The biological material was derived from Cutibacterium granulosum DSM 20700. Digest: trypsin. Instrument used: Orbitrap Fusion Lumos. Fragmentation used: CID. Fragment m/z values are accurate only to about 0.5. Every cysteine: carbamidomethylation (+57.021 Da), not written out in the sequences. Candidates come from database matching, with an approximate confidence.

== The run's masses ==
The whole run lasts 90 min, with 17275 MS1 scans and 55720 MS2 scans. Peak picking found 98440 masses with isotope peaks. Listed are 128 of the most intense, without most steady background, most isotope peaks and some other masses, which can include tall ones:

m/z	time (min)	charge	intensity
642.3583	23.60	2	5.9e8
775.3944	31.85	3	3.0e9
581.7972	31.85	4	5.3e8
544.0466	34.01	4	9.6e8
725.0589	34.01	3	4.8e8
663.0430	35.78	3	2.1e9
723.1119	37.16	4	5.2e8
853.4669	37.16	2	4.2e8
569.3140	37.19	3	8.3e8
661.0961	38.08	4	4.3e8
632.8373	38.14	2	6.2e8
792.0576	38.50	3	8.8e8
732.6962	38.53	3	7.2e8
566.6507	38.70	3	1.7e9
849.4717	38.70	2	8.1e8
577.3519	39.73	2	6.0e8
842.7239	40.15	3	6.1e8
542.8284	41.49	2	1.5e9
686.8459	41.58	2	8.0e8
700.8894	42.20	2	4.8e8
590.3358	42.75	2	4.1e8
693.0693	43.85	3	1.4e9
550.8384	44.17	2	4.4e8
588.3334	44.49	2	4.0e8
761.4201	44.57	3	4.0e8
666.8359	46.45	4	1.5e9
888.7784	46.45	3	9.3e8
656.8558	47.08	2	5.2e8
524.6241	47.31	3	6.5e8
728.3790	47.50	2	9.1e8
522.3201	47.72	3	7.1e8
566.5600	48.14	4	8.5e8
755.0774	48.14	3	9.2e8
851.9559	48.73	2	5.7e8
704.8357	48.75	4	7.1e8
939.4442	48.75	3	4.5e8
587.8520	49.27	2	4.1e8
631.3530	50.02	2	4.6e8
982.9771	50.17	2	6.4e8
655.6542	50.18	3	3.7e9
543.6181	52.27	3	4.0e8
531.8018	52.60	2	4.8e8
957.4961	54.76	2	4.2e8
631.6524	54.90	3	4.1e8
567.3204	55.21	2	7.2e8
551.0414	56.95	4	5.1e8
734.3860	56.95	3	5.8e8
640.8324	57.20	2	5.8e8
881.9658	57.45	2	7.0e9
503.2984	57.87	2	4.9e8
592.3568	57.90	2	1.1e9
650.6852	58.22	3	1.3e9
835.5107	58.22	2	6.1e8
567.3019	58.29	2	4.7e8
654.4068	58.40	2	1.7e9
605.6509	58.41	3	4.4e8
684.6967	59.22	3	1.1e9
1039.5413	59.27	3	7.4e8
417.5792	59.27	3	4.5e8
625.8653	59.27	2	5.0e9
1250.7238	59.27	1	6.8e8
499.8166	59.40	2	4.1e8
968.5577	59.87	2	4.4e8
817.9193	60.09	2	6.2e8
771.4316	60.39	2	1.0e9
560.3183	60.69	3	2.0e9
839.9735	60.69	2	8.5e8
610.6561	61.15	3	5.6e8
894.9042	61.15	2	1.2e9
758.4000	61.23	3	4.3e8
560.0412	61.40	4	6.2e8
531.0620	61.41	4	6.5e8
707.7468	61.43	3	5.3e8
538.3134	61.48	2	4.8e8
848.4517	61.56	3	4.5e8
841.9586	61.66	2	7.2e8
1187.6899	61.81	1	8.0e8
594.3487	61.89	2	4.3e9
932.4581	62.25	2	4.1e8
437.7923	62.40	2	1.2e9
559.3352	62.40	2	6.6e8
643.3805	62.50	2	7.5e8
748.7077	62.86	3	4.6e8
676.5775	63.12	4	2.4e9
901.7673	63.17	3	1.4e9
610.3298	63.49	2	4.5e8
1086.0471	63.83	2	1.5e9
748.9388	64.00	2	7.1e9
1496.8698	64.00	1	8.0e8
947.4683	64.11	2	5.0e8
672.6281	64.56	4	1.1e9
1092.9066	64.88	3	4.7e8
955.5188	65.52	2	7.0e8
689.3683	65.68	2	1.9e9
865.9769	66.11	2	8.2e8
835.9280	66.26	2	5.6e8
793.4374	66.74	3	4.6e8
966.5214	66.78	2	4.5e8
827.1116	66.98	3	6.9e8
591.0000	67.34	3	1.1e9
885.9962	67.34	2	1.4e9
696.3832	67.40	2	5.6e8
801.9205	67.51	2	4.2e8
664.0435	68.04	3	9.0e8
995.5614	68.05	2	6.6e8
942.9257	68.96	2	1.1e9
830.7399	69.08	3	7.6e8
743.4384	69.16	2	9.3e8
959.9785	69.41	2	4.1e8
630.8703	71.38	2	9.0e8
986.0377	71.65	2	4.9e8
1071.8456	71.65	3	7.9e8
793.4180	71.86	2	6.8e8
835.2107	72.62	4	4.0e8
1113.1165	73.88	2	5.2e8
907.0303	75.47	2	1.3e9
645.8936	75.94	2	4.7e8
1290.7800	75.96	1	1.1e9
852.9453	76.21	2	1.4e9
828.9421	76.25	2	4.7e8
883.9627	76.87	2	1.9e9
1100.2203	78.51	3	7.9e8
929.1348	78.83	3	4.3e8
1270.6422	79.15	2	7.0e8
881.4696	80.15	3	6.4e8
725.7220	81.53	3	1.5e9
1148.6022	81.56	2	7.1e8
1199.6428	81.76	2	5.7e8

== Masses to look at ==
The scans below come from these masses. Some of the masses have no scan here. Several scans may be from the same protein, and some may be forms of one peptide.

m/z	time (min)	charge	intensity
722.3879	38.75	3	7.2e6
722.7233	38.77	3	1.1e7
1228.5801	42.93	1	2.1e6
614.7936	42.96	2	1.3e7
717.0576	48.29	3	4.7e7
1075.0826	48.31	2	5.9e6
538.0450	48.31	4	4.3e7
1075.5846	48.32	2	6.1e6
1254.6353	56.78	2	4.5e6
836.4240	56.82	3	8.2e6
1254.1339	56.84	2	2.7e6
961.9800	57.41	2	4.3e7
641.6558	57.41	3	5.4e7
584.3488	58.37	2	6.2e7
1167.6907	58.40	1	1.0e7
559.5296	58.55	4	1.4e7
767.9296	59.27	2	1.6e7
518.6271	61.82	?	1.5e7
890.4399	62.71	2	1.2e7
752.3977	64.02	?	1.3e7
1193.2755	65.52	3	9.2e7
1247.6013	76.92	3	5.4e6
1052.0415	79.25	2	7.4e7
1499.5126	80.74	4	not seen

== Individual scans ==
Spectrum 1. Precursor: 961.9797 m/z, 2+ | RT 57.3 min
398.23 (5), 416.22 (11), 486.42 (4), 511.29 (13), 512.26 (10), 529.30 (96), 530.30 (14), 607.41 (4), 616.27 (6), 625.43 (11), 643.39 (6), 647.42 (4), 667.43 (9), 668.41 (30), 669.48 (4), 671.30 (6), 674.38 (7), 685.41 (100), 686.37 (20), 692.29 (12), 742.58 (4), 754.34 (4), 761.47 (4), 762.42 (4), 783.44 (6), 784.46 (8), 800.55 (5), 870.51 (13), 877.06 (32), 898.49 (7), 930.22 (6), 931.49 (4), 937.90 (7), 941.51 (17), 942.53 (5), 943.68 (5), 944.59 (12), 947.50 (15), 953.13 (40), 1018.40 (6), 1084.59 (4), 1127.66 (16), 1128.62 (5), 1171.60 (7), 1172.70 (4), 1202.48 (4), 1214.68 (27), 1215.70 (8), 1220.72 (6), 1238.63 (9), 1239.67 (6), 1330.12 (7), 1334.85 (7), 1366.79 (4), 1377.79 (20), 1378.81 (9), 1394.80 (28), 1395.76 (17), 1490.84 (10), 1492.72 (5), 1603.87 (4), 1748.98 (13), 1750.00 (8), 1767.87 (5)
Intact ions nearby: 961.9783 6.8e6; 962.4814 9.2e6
Top hit: SSQLLYSWASDRPWAR
Assignment confidence: fairly high
Source protein: Phosphoserine aminotransferase (serC, A0A9X5LTG5)
Annotated peaks: 398.23 [b4-H2O] | 416.22 [b4] | 511.29 [b5-H2O or y4-H2O] | 529.30 [y4 or b5] | 607.41 [y10-H2O 2+] | 616.27 [y10 2+] | 667.43 [y5-H2O] | 668.41 [y5-NH3] | 669.48 [y5-NH3 isotope] | 674.38 [b6-H2O] | 685.41 [y5] | 686.37 [y5 isotope] | 692.29 [b6] | 754.34 [y12 2+] | 761.47 [b7-H2O] | 783.44 [y6-NH3] | 800.55 [y6] | 870.51 [y7-NH3] | 941.51 [y8-NH3] | 942.53 [y8-NH3 isotope] | 947.50 [b8-H2O] | 953.13 [precursor-H2O 2+] | 1018.40 [b9-H2O] | 1127.66 [y9-NH3] | 1128.62 [y9-NH3 isotope] | 1214.68 [y10-NH3] | 1215.70 [y10-NH3 isotope] | 1220.72 [b11-H2O] | 1238.63 [b11] | 1239.67 [b11 isotope] | 1366.79 [a12] | 1377.79 [b12-NH3 or y11-NH3] | 1394.80 [b12 or y11] | 1490.84 [y12-NH3] | 1603.87 [y13-NH3] | 1748.98 [y14] | 1750.00 [y14 isotope]

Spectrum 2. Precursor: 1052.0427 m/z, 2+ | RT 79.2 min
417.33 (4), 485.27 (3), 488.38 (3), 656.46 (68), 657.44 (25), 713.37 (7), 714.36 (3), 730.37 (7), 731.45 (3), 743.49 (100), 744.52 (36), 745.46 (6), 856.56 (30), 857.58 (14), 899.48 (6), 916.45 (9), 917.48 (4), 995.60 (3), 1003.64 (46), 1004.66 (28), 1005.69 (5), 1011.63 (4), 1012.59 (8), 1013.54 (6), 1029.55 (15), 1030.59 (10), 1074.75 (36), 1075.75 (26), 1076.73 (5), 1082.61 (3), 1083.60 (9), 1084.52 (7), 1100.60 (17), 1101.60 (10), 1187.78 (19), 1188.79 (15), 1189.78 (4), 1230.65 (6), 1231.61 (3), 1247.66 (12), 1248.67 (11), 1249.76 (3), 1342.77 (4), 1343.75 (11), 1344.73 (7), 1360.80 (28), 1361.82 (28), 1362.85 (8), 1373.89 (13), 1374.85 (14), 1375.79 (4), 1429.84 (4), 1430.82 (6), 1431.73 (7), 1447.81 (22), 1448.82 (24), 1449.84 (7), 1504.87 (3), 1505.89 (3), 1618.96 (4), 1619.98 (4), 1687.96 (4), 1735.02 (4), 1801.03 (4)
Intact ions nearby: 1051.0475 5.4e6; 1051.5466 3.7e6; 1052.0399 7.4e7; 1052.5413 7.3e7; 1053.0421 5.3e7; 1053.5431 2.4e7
Top hit: NLAADGGMWLAFLSPAAIER
Assignment confidence: high
Source protein: Phosphoserine aminotransferase (serC, A0A9X5LTG5)
Annotated peaks: 417.33 [y3] | 485.27 [b5] | 488.38 [y4] | 656.46 [y6] | 657.44 [y6 isotope] | 713.37 [b8-NH3] | 714.36 [b8-NH3 isotope] | 730.37 [b8] | 731.45 [b8 isotope] | 743.49 [y7] | 744.52 [y7 isotope] | 856.56 [y8] | 857.58 [y8 isotope] | 899.48 [b9-NH3] | 916.45 [b9] | 917.48 [b9 isotope] | 1003.64 [y9] | 1004.66 [y9 isotope] | 1011.63 [b10-H2O] | 1012.59 [b10-NH3] | 1013.54 [b10-NH3 isotope] | 1029.55 [b10] | 1030.59 [b10 isotope] | 1074.75 [y10] | 1075.75 [y10 isotope] | 1082.61 [b11-H2O] | 1083.60 [b11-NH3] | 1084.52 [b11-NH3 isotope] | 1100.60 [b11] | 1101.60 [b11 isotope] | 1187.78 [y11] | 1188.79 [y11 isotope] | 1230.65 [b12-NH3] | 1231.61 [b12-NH3 isotope] | 1247.66 [b12] | 1248.67 [b12 isotope] | 1342.77 [b13-H2O] | 1343.75 [b13-NH3] | 1344.73 [b13-NH3 isotope] | 1360.80 [b13] | 1361.82 [b13 isotope] | 1373.89 [y12] | 1374.85 [y12 isotope] | 1429.84 [b14-H2O] | 1430.82 [b14-NH3] | 1431.73 [b14-NH3 isotope] | 1447.81 [b14] | 1448.82 [b14 isotope] | 1504.87 [y13] | 1618.96 [y15] | 1619.98 [y15 isotope]

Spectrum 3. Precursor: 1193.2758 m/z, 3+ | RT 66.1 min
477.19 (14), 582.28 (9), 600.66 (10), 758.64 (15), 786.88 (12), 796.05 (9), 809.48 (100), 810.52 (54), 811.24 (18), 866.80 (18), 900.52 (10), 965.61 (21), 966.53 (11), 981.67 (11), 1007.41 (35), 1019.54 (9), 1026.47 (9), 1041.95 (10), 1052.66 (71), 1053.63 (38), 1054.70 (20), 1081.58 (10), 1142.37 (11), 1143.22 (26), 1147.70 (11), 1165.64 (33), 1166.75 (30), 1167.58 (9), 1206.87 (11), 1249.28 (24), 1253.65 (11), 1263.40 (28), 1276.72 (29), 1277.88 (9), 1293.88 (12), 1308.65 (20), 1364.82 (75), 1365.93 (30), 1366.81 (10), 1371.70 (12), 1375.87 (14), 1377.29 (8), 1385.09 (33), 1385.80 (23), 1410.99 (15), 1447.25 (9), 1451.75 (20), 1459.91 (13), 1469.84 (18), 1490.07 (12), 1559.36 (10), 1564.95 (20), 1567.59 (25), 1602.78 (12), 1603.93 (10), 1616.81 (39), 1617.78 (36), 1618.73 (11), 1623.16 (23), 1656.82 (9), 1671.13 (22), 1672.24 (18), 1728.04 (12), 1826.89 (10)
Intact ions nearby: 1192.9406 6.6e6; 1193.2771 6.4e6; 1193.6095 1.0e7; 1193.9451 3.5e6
Top hit: HVHATIVGEHGDSEFPLWSIAQISGVPIHEWK isolated at M+1
Assignment confidence: fairly high
Source protein: L-lactate dehydrogenase (ldh, U1FA75)
Annotated peaks: 758.64 [b7] | 809.48 [y6] | 810.52 [y6 isotope] | 965.61 [y8] | 966.53 [y8 isotope] | 1007.41 [b18 2+] | 1052.66 [y9] | 1053.63 [y9 isotope] | 1081.58 [b10] | 1147.70 [y10-H2O or y31 3+] | 1165.64 [y10] | 1166.75 [y10 isotope] | 1206.87 [b22 2+] | 1253.65 [b12] | 1263.40 [b23 2+] | 1276.72 [y11-NH3] | 1277.88 [y11-NH3 isotope] | 1293.88 [y11] | 1364.82 [y12] | 1365.93 [y12 isotope] | 1375.87 [b26-H2O 2+] | 1385.09 [b26 2+] | 1451.75 [b14-H2O] | 1459.91 [y26 2+ or y13-H2O] | 1469.84 [b14] | 1490.07 [b28 2+] | 1564.95 [y14] | 1602.78 [y29 2+] | 1616.81 [b15] | 1617.78 [b15 isotope] | 1623.16 [b30 2+] | 1671.13 [y30 2+] | 1826.89 [b17]

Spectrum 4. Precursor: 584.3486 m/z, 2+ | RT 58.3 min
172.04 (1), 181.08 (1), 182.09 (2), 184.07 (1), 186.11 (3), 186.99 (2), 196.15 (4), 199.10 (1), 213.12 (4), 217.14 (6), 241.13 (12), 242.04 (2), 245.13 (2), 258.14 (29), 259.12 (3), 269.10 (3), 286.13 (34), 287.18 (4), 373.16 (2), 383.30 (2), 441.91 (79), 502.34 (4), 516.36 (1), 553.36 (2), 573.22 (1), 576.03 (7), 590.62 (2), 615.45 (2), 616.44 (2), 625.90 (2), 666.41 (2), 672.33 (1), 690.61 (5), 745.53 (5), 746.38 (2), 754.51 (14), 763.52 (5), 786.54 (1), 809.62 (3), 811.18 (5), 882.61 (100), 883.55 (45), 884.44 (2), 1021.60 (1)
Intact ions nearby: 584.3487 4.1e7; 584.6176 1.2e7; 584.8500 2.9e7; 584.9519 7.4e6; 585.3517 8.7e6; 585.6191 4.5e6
Top hit: WVPGILNLQK
Assignment confidence: high
Source protein: Phosphoserine aminotransferase (serC, A0A9X5LTG5)
Annotated peaks: 258.14 [a2 or y2-NH3] | 286.13 [b2] | 383.30 [b3] | 441.91 [y8 2+] | 502.34 [y4] | 553.36 [b5] | 615.45 [y5] | 666.41 [b6] | 763.52 [b7-NH3] | 882.61 [y8] | 883.55 [y8 isotope] | 1021.60 [b9]

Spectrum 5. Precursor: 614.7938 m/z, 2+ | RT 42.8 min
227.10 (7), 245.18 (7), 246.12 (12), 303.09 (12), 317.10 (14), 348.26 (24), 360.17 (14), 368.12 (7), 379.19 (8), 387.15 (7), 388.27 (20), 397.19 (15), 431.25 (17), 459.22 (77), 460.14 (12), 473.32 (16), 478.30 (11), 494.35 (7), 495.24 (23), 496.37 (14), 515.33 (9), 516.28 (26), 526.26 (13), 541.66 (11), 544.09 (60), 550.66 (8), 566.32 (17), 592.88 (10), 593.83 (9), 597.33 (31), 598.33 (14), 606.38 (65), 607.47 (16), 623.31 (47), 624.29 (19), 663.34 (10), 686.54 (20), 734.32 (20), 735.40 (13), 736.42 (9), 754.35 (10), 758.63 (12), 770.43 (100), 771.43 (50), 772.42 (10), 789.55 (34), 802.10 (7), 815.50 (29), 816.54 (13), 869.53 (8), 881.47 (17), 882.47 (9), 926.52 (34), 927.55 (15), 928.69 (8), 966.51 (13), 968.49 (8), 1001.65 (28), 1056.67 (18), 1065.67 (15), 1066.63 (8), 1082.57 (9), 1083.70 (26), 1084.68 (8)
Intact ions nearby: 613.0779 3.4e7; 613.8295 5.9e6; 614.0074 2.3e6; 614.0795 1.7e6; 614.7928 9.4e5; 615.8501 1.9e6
Top hit: AACGVFGAFSNK
Assignment confidence: high
Source protein: Phosphoserine aminotransferase (serC, A0A9X5LTG5)
Annotated peaks: 303.09 [b3] | 348.26 [y3] | 360.17 [b4] | 431.25 [a5] | 459.22 [b5] | 460.14 [b5 isotope] | 478.30 [y4-NH3] | 495.24 [y4] | 544.09 [y10 2+] | 566.32 [y5] | 623.31 [y6] | 624.29 [y6 isotope] | 663.34 [b7] | 734.32 [b8] | 770.43 [y7] | 771.43 [y7 isotope] | 869.53 [y8] | 881.47 [b9] | 882.47 [b9 isotope] | 926.52 [y9] | 927.55 [y9 isotope] | 968.49 [b10] | 1082.57 [b11]

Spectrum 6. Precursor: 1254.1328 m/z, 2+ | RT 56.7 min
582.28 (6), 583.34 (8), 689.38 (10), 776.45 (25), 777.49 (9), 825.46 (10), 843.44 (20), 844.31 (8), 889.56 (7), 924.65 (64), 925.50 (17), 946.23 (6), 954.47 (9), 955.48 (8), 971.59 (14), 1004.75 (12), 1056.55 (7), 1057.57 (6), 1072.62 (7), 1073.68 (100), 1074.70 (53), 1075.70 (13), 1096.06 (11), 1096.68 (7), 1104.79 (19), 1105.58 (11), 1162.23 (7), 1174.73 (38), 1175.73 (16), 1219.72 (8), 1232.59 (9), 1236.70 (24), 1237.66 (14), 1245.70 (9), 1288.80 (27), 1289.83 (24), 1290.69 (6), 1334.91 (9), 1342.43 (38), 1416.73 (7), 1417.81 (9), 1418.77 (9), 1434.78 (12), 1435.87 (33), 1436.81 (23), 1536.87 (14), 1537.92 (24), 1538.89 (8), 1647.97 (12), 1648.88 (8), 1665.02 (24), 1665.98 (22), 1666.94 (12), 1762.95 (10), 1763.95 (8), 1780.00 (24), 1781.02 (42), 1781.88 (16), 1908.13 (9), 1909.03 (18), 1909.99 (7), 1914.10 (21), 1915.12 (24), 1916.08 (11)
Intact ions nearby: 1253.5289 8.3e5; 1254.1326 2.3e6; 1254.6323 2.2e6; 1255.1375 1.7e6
Top hit: ALDNSVKDQTFNTPSLSALQMAR
Assignment confidence: high
Source protein: Phosphoserine aminotransferase (serC, A0A9X5LTG5)
Annotated peaks: 582.28 [b6-H2O] | 583.34 [b6-NH3] | 689.38 [y6] | 776.45 [y7] | 777.49 [y7 isotope] | 825.46 [b8-H2O] | 843.44 [b8] | 844.31 [b8 isotope] | 889.56 [y8] | 954.47 [b9-NH3] | 971.59 [b9] | 1056.55 [y10-NH3] | 1072.62 [b10] | 1073.68 [y10] | 1074.70 [y10 isotope] | 1104.79 [y20 2+] | 1162.23 [y21 2+] | 1174.73 [y11] | 1175.73 [y11 isotope] | 1219.72 [b11] | 1288.80 [y12] | 1289.83 [y12 isotope] | 1416.73 [b13-H2O] | 1417.81 [y13-H2O or b13-NH3] | 1418.77 [y13-NH3] | 1434.78 [b13] | 1435.87 [y13] | 1436.81 [y13 isotope] | 1536.87 [y14] | 1647.97 [y15-NH3] | 1648.88 [y15-NH3 isotope] | 1665.02 [y15] | 1665.98 [y15 isotope] | 1762.95 [y16-NH3] | 1763.95 [y16-NH3 isotope] | 1780.00 [y16] | 1908.13 [y17]

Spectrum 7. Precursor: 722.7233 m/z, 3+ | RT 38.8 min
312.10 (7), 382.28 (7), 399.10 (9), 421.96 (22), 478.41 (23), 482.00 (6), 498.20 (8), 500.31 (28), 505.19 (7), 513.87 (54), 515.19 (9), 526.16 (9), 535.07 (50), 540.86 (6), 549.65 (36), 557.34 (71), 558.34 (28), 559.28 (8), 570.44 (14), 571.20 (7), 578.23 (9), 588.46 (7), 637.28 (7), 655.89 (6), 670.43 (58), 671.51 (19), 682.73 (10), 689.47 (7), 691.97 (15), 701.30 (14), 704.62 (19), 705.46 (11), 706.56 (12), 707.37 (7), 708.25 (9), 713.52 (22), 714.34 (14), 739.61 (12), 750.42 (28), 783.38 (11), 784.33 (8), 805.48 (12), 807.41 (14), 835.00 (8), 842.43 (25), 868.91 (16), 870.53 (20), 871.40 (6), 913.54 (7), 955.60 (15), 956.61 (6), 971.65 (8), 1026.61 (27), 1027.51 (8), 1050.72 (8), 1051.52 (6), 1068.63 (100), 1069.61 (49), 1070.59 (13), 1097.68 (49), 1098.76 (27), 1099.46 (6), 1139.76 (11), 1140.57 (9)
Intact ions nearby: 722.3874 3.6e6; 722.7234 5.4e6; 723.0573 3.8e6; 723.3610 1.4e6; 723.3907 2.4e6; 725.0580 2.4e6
Top hit: IRPEAM(+15.99)AGLAAPTSILGTSHR isolated at M+1
Assignment confidence: high
Source protein: Phosphoserine aminotransferase (serC, A0A9X5LTG5)
Annotated peaks: 312.10 [y2] | 382.28 [y3-NH3] | 421.96 [b8 2+] | 478.41 [b9 2+ or b4-H2O] | 500.31 [y4] | 513.87 [b10 2+] | 535.07 [y10 2+] | 549.65 [b11 2+] | 557.34 [y5] | 558.34 [y5 isotope] | 570.44 [y11 2+] | 670.43 [y6] | 671.51 [y6 isotope] | 691.97 [b14 2+] | 739.61 [b15-H2O 2+] | 783.38 [y7] | 842.43 [b8] | 870.53 [y8] | 871.40 [y8 isotope] | 955.60 [b9] | 956.61 [b9 isotope] | 971.65 [y9] | 1026.61 [b10 or y20 2+] | 1050.72 [y10-H2O] | 1051.52 [y10-H2O isotope] | 1068.63 [y10] | 1069.61 [y10 isotope] | 1097.68 [b11] | 1098.76 [b11 isotope] | 1139.76 [y11] | 1140.57 [y11 isotope]

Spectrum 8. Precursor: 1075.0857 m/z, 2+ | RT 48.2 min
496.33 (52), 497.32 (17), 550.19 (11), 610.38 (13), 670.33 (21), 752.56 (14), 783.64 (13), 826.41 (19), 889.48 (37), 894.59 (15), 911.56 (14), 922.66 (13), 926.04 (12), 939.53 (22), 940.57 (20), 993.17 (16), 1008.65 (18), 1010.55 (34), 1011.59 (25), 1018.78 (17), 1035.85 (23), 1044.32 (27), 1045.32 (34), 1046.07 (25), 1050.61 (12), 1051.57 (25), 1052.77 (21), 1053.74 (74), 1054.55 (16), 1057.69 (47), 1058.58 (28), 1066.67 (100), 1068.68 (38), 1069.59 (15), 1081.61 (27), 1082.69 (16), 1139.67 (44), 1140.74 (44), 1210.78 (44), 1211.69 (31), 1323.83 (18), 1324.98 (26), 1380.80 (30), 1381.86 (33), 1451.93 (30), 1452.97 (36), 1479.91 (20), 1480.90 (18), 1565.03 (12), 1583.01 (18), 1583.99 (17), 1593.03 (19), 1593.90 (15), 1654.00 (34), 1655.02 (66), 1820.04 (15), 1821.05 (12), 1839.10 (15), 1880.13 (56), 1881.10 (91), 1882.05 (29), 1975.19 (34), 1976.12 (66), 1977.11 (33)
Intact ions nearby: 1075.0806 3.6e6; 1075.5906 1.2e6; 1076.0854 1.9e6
Top hit: IRPEAMAGLAAPTSILGTSHR
Assignment confidence: high
Source protein: Phosphoserine aminotransferase (serC, A0A9X5LTG5)
Annotated peaks: 496.33 [b4] | 497.32 [b4 isotope] | 670.33 [y6 or a6] | 752.56 [b7-NH3] | 783.64 [y7] | 826.41 [b8] | 911.56 [a9] | 922.66 [b9-NH3] | 939.53 [b9] | 1010.55 [b10] | 1011.59 [b10 isotope] | 1018.78 [y20 2+] | 1050.61 [y10-H2O] | 1051.57 [y10-NH3] | 1068.68 [y10] | 1069.59 [y10 isotope] | 1081.61 [b11] | 1082.69 [b11 isotope] | 1139.67 [y11] | 1210.78 [y12] | 1211.69 [y12 isotope] | 1323.83 [y13] | 1380.80 [y14] | 1451.93 [y15] | 1479.91 [b15] | 1480.90 [b15 isotope] | 1583.01 [y16] | 1583.99 [y16 isotope] | 1593.03 [b16] | 1593.90 [b16 isotope] | 1654.00 [y17] | 1820.04 [b19-H2O] | 1880.13 [y19] | 1975.19 [b20]

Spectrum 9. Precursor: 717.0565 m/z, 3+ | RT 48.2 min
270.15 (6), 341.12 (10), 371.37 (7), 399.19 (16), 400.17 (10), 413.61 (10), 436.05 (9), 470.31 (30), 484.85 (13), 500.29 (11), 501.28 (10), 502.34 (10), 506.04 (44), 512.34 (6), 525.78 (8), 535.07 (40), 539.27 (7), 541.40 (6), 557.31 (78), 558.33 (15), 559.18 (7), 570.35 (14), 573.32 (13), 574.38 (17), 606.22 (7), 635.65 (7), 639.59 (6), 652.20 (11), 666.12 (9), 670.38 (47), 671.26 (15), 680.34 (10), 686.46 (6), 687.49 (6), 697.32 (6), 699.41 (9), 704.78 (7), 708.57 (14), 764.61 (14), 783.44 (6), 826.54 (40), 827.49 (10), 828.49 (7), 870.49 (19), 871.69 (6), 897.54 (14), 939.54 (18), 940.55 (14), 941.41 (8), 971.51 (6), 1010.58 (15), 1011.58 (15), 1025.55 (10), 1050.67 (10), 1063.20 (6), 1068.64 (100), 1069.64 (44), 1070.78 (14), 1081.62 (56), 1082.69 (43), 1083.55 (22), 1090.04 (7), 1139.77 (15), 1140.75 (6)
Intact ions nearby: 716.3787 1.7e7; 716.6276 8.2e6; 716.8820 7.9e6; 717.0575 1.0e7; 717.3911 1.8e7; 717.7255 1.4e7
Same neutral mass as scan 8, at another charge and at about the same time. Shared peaks include that scan's b8, b9, b10, b11, y7, y10 and y11.
Top hit: IRPEAMAGLAAPTSILGTSHR
Assignment confidence: high
Source protein: Phosphoserine aminotransferase (serC, A0A9X5LTG5)
Annotated peaks: 270.15 [b2] | 399.19 [y3] | 436.05 [y8 2+ or y13-H2O 3+] | 470.31 [b9 2+] | 484.85 [y15 3+] | 500.29 [y4] | 506.04 [b10 2+] | 525.78 [y10-H2O 2+] | 535.07 [y10 2+] | 541.40 [b11 2+] | 557.31 [y5] | 558.33 [y5 isotope] | 570.35 [y11 2+] | 670.38 [y6] | 671.26 [y6 isotope] | 680.34 [b6-H2O] | 783.44 [y7] | 826.54 [b8] | 870.49 [y8] | 871.69 [y8 isotope] | 939.54 [b9] | 971.51 [y9] | 1010.58 [b10] | 1068.64 [y10] | 1069.64 [y10 isotope] | 1081.62 [b11] | 1082.69 [b11 isotope] | 1139.77 [y11] | 1140.75 [y11 isotope]

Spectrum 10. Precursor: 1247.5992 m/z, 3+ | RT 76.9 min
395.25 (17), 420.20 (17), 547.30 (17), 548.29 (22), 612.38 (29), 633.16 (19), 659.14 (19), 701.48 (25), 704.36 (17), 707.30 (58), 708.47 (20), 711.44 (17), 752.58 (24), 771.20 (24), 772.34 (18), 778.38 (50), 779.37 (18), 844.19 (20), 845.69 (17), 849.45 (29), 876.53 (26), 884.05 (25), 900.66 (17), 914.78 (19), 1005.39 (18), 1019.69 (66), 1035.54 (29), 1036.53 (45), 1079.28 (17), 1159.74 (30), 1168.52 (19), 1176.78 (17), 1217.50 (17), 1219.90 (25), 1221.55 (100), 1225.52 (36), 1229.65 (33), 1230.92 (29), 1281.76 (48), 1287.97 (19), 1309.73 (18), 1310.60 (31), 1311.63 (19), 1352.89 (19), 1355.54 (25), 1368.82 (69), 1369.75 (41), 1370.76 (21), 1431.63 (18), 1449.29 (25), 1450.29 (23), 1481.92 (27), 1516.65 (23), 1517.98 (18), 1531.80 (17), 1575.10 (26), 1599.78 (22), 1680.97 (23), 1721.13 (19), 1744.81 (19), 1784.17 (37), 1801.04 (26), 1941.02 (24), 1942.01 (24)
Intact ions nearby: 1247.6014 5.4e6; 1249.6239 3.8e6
Top hit: AGLTELYHAPDGYQVALGDGGATLFWDAAACCLVR isolated at M+2
Assignment confidence: fairly high
Source protein: Phosphoserine aminotransferase (serC, A0A9X5LTG5)
Annotated peaks: 547.30 [y4] | 707.30 [y5] | 708.47 [y5 isotope] | 778.38 [y6] | 779.37 [y6 isotope] | 844.19 [b16 2+] | 849.45 [y7] | 900.66 [b17 2+] | 1035.54 [y9] | 1079.28 [b22 2+] | 1168.52 [b11] | 1221.55 [y10] | 1225.52 [b12] | 1352.89 [b26 2+] | 1368.82 [y11] | 1369.75 [y11 isotope] | 1516.65 [b14]

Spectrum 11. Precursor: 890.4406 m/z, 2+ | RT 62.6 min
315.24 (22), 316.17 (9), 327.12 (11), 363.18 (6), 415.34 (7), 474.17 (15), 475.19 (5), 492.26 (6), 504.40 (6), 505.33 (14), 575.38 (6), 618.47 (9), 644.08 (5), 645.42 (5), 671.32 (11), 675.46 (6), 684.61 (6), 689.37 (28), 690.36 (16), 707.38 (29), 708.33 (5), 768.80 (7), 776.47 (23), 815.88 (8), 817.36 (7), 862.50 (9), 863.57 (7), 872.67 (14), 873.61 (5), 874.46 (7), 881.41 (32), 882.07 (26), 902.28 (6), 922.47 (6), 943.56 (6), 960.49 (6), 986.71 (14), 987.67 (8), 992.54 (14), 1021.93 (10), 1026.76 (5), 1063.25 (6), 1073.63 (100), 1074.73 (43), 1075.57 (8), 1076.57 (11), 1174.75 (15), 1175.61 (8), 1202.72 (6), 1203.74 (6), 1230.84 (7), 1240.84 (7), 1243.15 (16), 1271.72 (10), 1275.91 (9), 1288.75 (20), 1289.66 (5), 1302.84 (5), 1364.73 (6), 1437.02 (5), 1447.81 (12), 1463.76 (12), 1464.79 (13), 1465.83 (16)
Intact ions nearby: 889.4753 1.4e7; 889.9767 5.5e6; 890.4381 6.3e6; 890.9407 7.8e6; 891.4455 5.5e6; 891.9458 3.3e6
Relative to scan 6, this peptide measures about 727.38 Da lighter. Shared peaks include that scan's y7, y10, y11 and y12. Moved by the same mass: that scan's b11 to 492.26 (b4 here), b13 to 707.38 (b6 here).
Top hit: DQTFNTPSLSALQMAR
Assignment confidence: high
Source protein: Phosphoserine aminotransferase (serC, A0A9X5LTG5)
Annotated peaks: 327.12 [b3-H2O] | 474.17 [b4-H2O] | 492.26 [b4] | 505.33 [y4] | 618.47 [y5] | 689.37 [b6-H2O or y6] | 707.38 [b6] | 708.33 [b6 isotope] | 776.47 [y7] | 874.46 [b8-NH3] | 881.41 [precursor-H2O 2+] | 1073.63 [y10] | 1074.73 [y10 isotope] | 1174.75 [y11] | 1175.61 [y11 isotope] | 1271.72 [y12-NH3] | 1288.75 [y12] | 1289.66 [y12 isotope]

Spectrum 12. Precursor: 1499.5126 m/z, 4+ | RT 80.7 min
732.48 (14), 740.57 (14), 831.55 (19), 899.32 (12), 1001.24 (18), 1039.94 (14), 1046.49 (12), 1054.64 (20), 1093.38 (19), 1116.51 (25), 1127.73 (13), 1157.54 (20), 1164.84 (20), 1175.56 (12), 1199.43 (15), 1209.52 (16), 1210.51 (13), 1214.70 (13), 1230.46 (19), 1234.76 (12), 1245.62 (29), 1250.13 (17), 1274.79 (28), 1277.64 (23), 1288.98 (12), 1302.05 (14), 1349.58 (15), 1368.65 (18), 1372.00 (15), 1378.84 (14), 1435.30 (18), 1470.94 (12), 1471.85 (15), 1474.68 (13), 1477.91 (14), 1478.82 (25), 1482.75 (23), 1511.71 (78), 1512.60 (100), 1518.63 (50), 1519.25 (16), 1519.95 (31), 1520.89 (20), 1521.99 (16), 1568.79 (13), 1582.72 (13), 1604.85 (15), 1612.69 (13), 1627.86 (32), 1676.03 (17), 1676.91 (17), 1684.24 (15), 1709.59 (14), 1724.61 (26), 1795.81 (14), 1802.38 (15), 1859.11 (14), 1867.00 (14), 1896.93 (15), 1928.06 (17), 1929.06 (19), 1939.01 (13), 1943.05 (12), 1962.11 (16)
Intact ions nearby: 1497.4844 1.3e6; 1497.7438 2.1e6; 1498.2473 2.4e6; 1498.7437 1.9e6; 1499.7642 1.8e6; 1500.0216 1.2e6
Top hit: no reliable match

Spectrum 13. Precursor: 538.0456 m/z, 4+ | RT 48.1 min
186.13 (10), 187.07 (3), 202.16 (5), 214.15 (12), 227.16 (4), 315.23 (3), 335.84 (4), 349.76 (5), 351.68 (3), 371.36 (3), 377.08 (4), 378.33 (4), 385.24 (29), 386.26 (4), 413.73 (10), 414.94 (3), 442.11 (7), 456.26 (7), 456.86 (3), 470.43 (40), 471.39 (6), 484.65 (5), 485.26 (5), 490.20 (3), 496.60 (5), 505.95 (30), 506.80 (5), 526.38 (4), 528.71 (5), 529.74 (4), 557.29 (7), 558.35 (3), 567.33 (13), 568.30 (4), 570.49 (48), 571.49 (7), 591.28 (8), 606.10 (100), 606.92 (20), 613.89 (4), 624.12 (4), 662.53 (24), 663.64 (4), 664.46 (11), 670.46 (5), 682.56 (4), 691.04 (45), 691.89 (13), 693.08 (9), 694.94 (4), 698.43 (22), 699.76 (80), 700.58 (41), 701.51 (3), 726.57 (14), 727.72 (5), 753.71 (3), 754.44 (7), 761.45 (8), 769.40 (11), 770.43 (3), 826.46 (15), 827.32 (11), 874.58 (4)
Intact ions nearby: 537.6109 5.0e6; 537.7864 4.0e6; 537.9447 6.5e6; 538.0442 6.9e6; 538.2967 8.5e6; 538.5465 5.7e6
The same neutral mass as scan 9, at another charge and at about the same time. Shared peaks include scan 9's b8, b9 2+, b10 2+, y5 and y11 2+.
Top hit: IRPEAMAGLAAPTSILGTSHR
Assignment confidence: fairly high
Source protein: Phosphoserine aminotransferase (serC, A0A9X5LTG5)
Annotated peaks: 385.24 [b7 2+] | 413.73 [b8 2+] | 470.43 [b9 2+] | 505.95 [b10 2+] | 557.29 [y5] | 558.35 [y5 isotope] | 567.33 [b5] | 568.30 [b5 isotope] | 570.49 [y11 2+] | 606.10 [y12 2+] | 662.53 [y13 2+] | 691.04 [y14 2+] | 698.43 [b6] | 726.57 [y15 2+] | 769.40 [b7] | 770.43 [b7 isotope] | 826.46 [b8]

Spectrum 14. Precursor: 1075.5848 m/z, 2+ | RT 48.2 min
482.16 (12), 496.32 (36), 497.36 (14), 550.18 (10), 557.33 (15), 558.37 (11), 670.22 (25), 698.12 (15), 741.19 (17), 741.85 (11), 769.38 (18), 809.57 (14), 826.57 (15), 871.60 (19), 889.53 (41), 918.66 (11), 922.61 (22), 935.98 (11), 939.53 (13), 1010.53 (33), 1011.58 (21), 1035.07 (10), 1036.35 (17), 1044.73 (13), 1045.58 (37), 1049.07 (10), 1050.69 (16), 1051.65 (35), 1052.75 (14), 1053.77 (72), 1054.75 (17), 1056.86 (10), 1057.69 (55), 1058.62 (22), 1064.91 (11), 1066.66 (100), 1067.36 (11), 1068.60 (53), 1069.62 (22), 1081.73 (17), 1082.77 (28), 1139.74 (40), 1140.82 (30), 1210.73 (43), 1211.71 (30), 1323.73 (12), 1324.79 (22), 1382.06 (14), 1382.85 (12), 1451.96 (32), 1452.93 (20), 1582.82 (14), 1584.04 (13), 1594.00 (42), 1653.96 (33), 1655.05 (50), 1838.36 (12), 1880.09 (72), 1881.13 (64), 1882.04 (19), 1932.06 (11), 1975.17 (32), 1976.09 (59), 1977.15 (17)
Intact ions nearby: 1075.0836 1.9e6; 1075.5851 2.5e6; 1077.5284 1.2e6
Top hit: IRPEAMAGLAAPTSILGTSHR isolated at M+1
Assignment confidence: high
Source protein: Phosphoserine aminotransferase (serC, A0A9X5LTG5)
Annotated peaks: 496.32 [b4] | 497.36 [b4 isotope] | 550.18 [b5-NH3] | 557.33 [y5] | 670.22 [y6 or a6] | 769.38 [b7] | 809.57 [b8-NH3] | 826.57 [b8] | 922.61 [b9-NH3] | 939.53 [b9] | 1010.53 [b10] | 1011.58 [b10 isotope] | 1050.69 [y10-H2O] | 1068.60 [y10] | 1069.62 [y10 isotope] | 1081.73 [b11] | 1139.74 [y11] | 1140.82 [y11 isotope] | 1210.73 [y12] | 1211.71 [y12 isotope] | 1323.73 [y13] | 1451.96 [y15] | 1452.93 [y15 isotope] | 1582.82 [y16] | 1653.96 [y17] | 1880.09 [y19] | 1881.13 [y19 isotope] | 1975.17 [b20]

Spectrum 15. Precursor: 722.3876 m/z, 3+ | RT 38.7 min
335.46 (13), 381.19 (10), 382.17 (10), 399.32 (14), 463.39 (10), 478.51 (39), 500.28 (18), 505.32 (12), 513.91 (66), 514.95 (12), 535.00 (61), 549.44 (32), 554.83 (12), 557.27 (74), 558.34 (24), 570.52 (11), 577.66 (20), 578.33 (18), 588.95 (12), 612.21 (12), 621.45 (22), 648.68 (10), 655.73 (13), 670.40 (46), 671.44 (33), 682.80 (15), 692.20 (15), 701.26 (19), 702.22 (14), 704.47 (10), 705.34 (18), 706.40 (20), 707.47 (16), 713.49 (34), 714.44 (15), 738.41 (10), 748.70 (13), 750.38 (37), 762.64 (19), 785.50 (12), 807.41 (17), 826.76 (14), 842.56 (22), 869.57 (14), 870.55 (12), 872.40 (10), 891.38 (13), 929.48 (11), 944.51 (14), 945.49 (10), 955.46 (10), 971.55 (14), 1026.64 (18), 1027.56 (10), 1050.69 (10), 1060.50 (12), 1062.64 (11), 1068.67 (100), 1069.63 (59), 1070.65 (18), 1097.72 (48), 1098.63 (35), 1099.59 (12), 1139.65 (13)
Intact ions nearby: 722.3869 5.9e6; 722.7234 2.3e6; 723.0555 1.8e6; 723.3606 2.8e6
Against scan 8, this peptide measures about 15.98 Da heavier. The peaks in common include that scan's y10 and y11. Moved by the same mass: that scan's b8 to 842.56, b9 to 955.46, b11 to 1097.72.
Top hit: IRPEAM(+15.99)AGLAAPTSILGTSHR
Assignment confidence: high
Source protein: Phosphoserine aminotransferase (serC, A0A9X5LTG5)
Annotated peaks: 399.32 [y3] | 478.51 [b9 2+] | 500.28 [y4] | 513.91 [b10 2+] | 535.00 [y10 2+] | 549.44 [b11 2+] | 557.27 [y5] | 558.34 [y5 isotope] | 570.52 [y11 2+] | 648.68 [b13 2+] | 670.40 [y6] | 692.20 [b14 2+] | 748.70 [b15 2+] | 785.50 [b7] | 842.56 [b8] | 955.46 [b9] | 971.55 [y9] | 1026.64 [b10 or y20 2+] | 1068.67 [y10] | 1069.63 [y10 isotope] | 1097.72 [b11] | 1098.63 [b11 isotope] | 1139.65 [y11]

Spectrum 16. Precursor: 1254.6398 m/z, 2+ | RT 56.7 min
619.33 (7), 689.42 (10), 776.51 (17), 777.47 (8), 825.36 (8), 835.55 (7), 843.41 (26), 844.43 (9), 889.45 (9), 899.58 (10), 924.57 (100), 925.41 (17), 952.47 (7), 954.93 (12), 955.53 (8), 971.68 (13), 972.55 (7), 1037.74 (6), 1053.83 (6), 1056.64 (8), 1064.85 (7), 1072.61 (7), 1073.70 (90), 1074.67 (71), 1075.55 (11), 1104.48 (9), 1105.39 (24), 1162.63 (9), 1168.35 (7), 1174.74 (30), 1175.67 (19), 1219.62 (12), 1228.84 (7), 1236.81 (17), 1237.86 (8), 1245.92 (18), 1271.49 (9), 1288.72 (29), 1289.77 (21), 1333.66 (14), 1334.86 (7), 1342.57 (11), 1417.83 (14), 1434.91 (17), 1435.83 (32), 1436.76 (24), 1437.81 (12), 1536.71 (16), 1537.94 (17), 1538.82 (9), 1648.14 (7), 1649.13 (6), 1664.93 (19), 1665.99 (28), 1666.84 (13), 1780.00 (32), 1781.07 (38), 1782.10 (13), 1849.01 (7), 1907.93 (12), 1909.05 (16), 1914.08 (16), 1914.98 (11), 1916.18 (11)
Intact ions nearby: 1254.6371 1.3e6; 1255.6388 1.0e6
Top hit: ALDNSVKDQTFNTPSLSALQMAR isolated at M+1
Assignment confidence: fairly high
Source protein: Phosphoserine aminotransferase (serC, A0A9X5LTG5)
Annotated peaks: 689.42 [y6] | 776.51 [y7] | 777.47 [y7 isotope] | 843.41 [b8] | 844.43 [b8 isotope] | 889.45 [y8] | 971.68 [b9] | 972.55 [b9 isotope] | 1056.64 [y10-NH3] | 1072.61 [b10] | 1073.70 [y10] | 1074.67 [y10 isotope] | 1174.74 [y11] | 1175.67 [y11 isotope] | 1219.62 [b11] | 1288.72 [y12] | 1289.77 [y12 isotope] | 1333.66 [b12] | 1334.86 [b12 isotope] | 1417.83 [y13-H2O or b13-NH3] | 1434.91 [b13] | 1435.83 [y13] | 1436.76 [y13 isotope] | 1664.93 [y15] | 1780.00 [y16] | 1781.07 [y16 isotope] | 1907.93 [y17] | 1909.05 [y17 isotope]

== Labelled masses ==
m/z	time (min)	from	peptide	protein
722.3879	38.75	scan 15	IRPEAM(+15.99)AGLAAPTSILGTSHR	serC
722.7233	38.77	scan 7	IRPEAM(+15.99)AGLAAPTSILGTSHR isolated at M+1	serC
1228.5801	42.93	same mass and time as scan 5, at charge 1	AACGVFGAFSNK	serC
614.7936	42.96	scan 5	AACGVFGAFSNK	serC
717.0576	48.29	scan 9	IRPEAMAGLAAPTSILGTSHR	serC
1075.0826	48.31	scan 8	IRPEAMAGLAAPTSILGTSHR	serC
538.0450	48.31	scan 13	IRPEAMAGLAAPTSILGTSHR	serC
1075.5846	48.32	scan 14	IRPEAMAGLAAPTSILGTSHR isolated at M+1	serC
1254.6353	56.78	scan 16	ALDNSVKDQTFNTPSLSALQMAR isolated at M+1	serC
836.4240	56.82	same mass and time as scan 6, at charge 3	ALDNSVKDQTFNTPSLSALQMAR	serC
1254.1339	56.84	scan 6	ALDNSVKDQTFNTPSLSALQMAR	serC
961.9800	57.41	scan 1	SSQLLYSWASDRPWAR	serC
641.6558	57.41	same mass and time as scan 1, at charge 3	SSQLLYSWASDRPWAR	serC
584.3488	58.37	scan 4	WVPGILNLQK	serC
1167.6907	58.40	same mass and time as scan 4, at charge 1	WVPGILNLQK	serC
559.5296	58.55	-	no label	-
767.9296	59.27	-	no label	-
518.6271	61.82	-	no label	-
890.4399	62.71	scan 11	DQTFNTPSLSALQMAR	serC
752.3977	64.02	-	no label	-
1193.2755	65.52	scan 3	HVHATIVGEHGDSEFPLWSIAQISGVPIHEWK isolated at M+1	ldh
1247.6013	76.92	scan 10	AGLTELYHAPDGYQVALGDGGATLFWDAAACCLVR isolated at M+2	serC
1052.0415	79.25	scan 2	NLAADGGMWLAFLSPAAIER	serC
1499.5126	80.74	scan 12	no label	-

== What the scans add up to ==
- Scans 1, 2, 4, 5, 6, 7, 8, 9, 10, 11, 13, 14, 15 and 16: 8 peptides of Phosphoserine aminotransferase (serC, A0A9X5LTG5). These scans cover residues 32-52, 65-99, 102-113, 204-223, 233-265 and 287-302 of its 389 residues.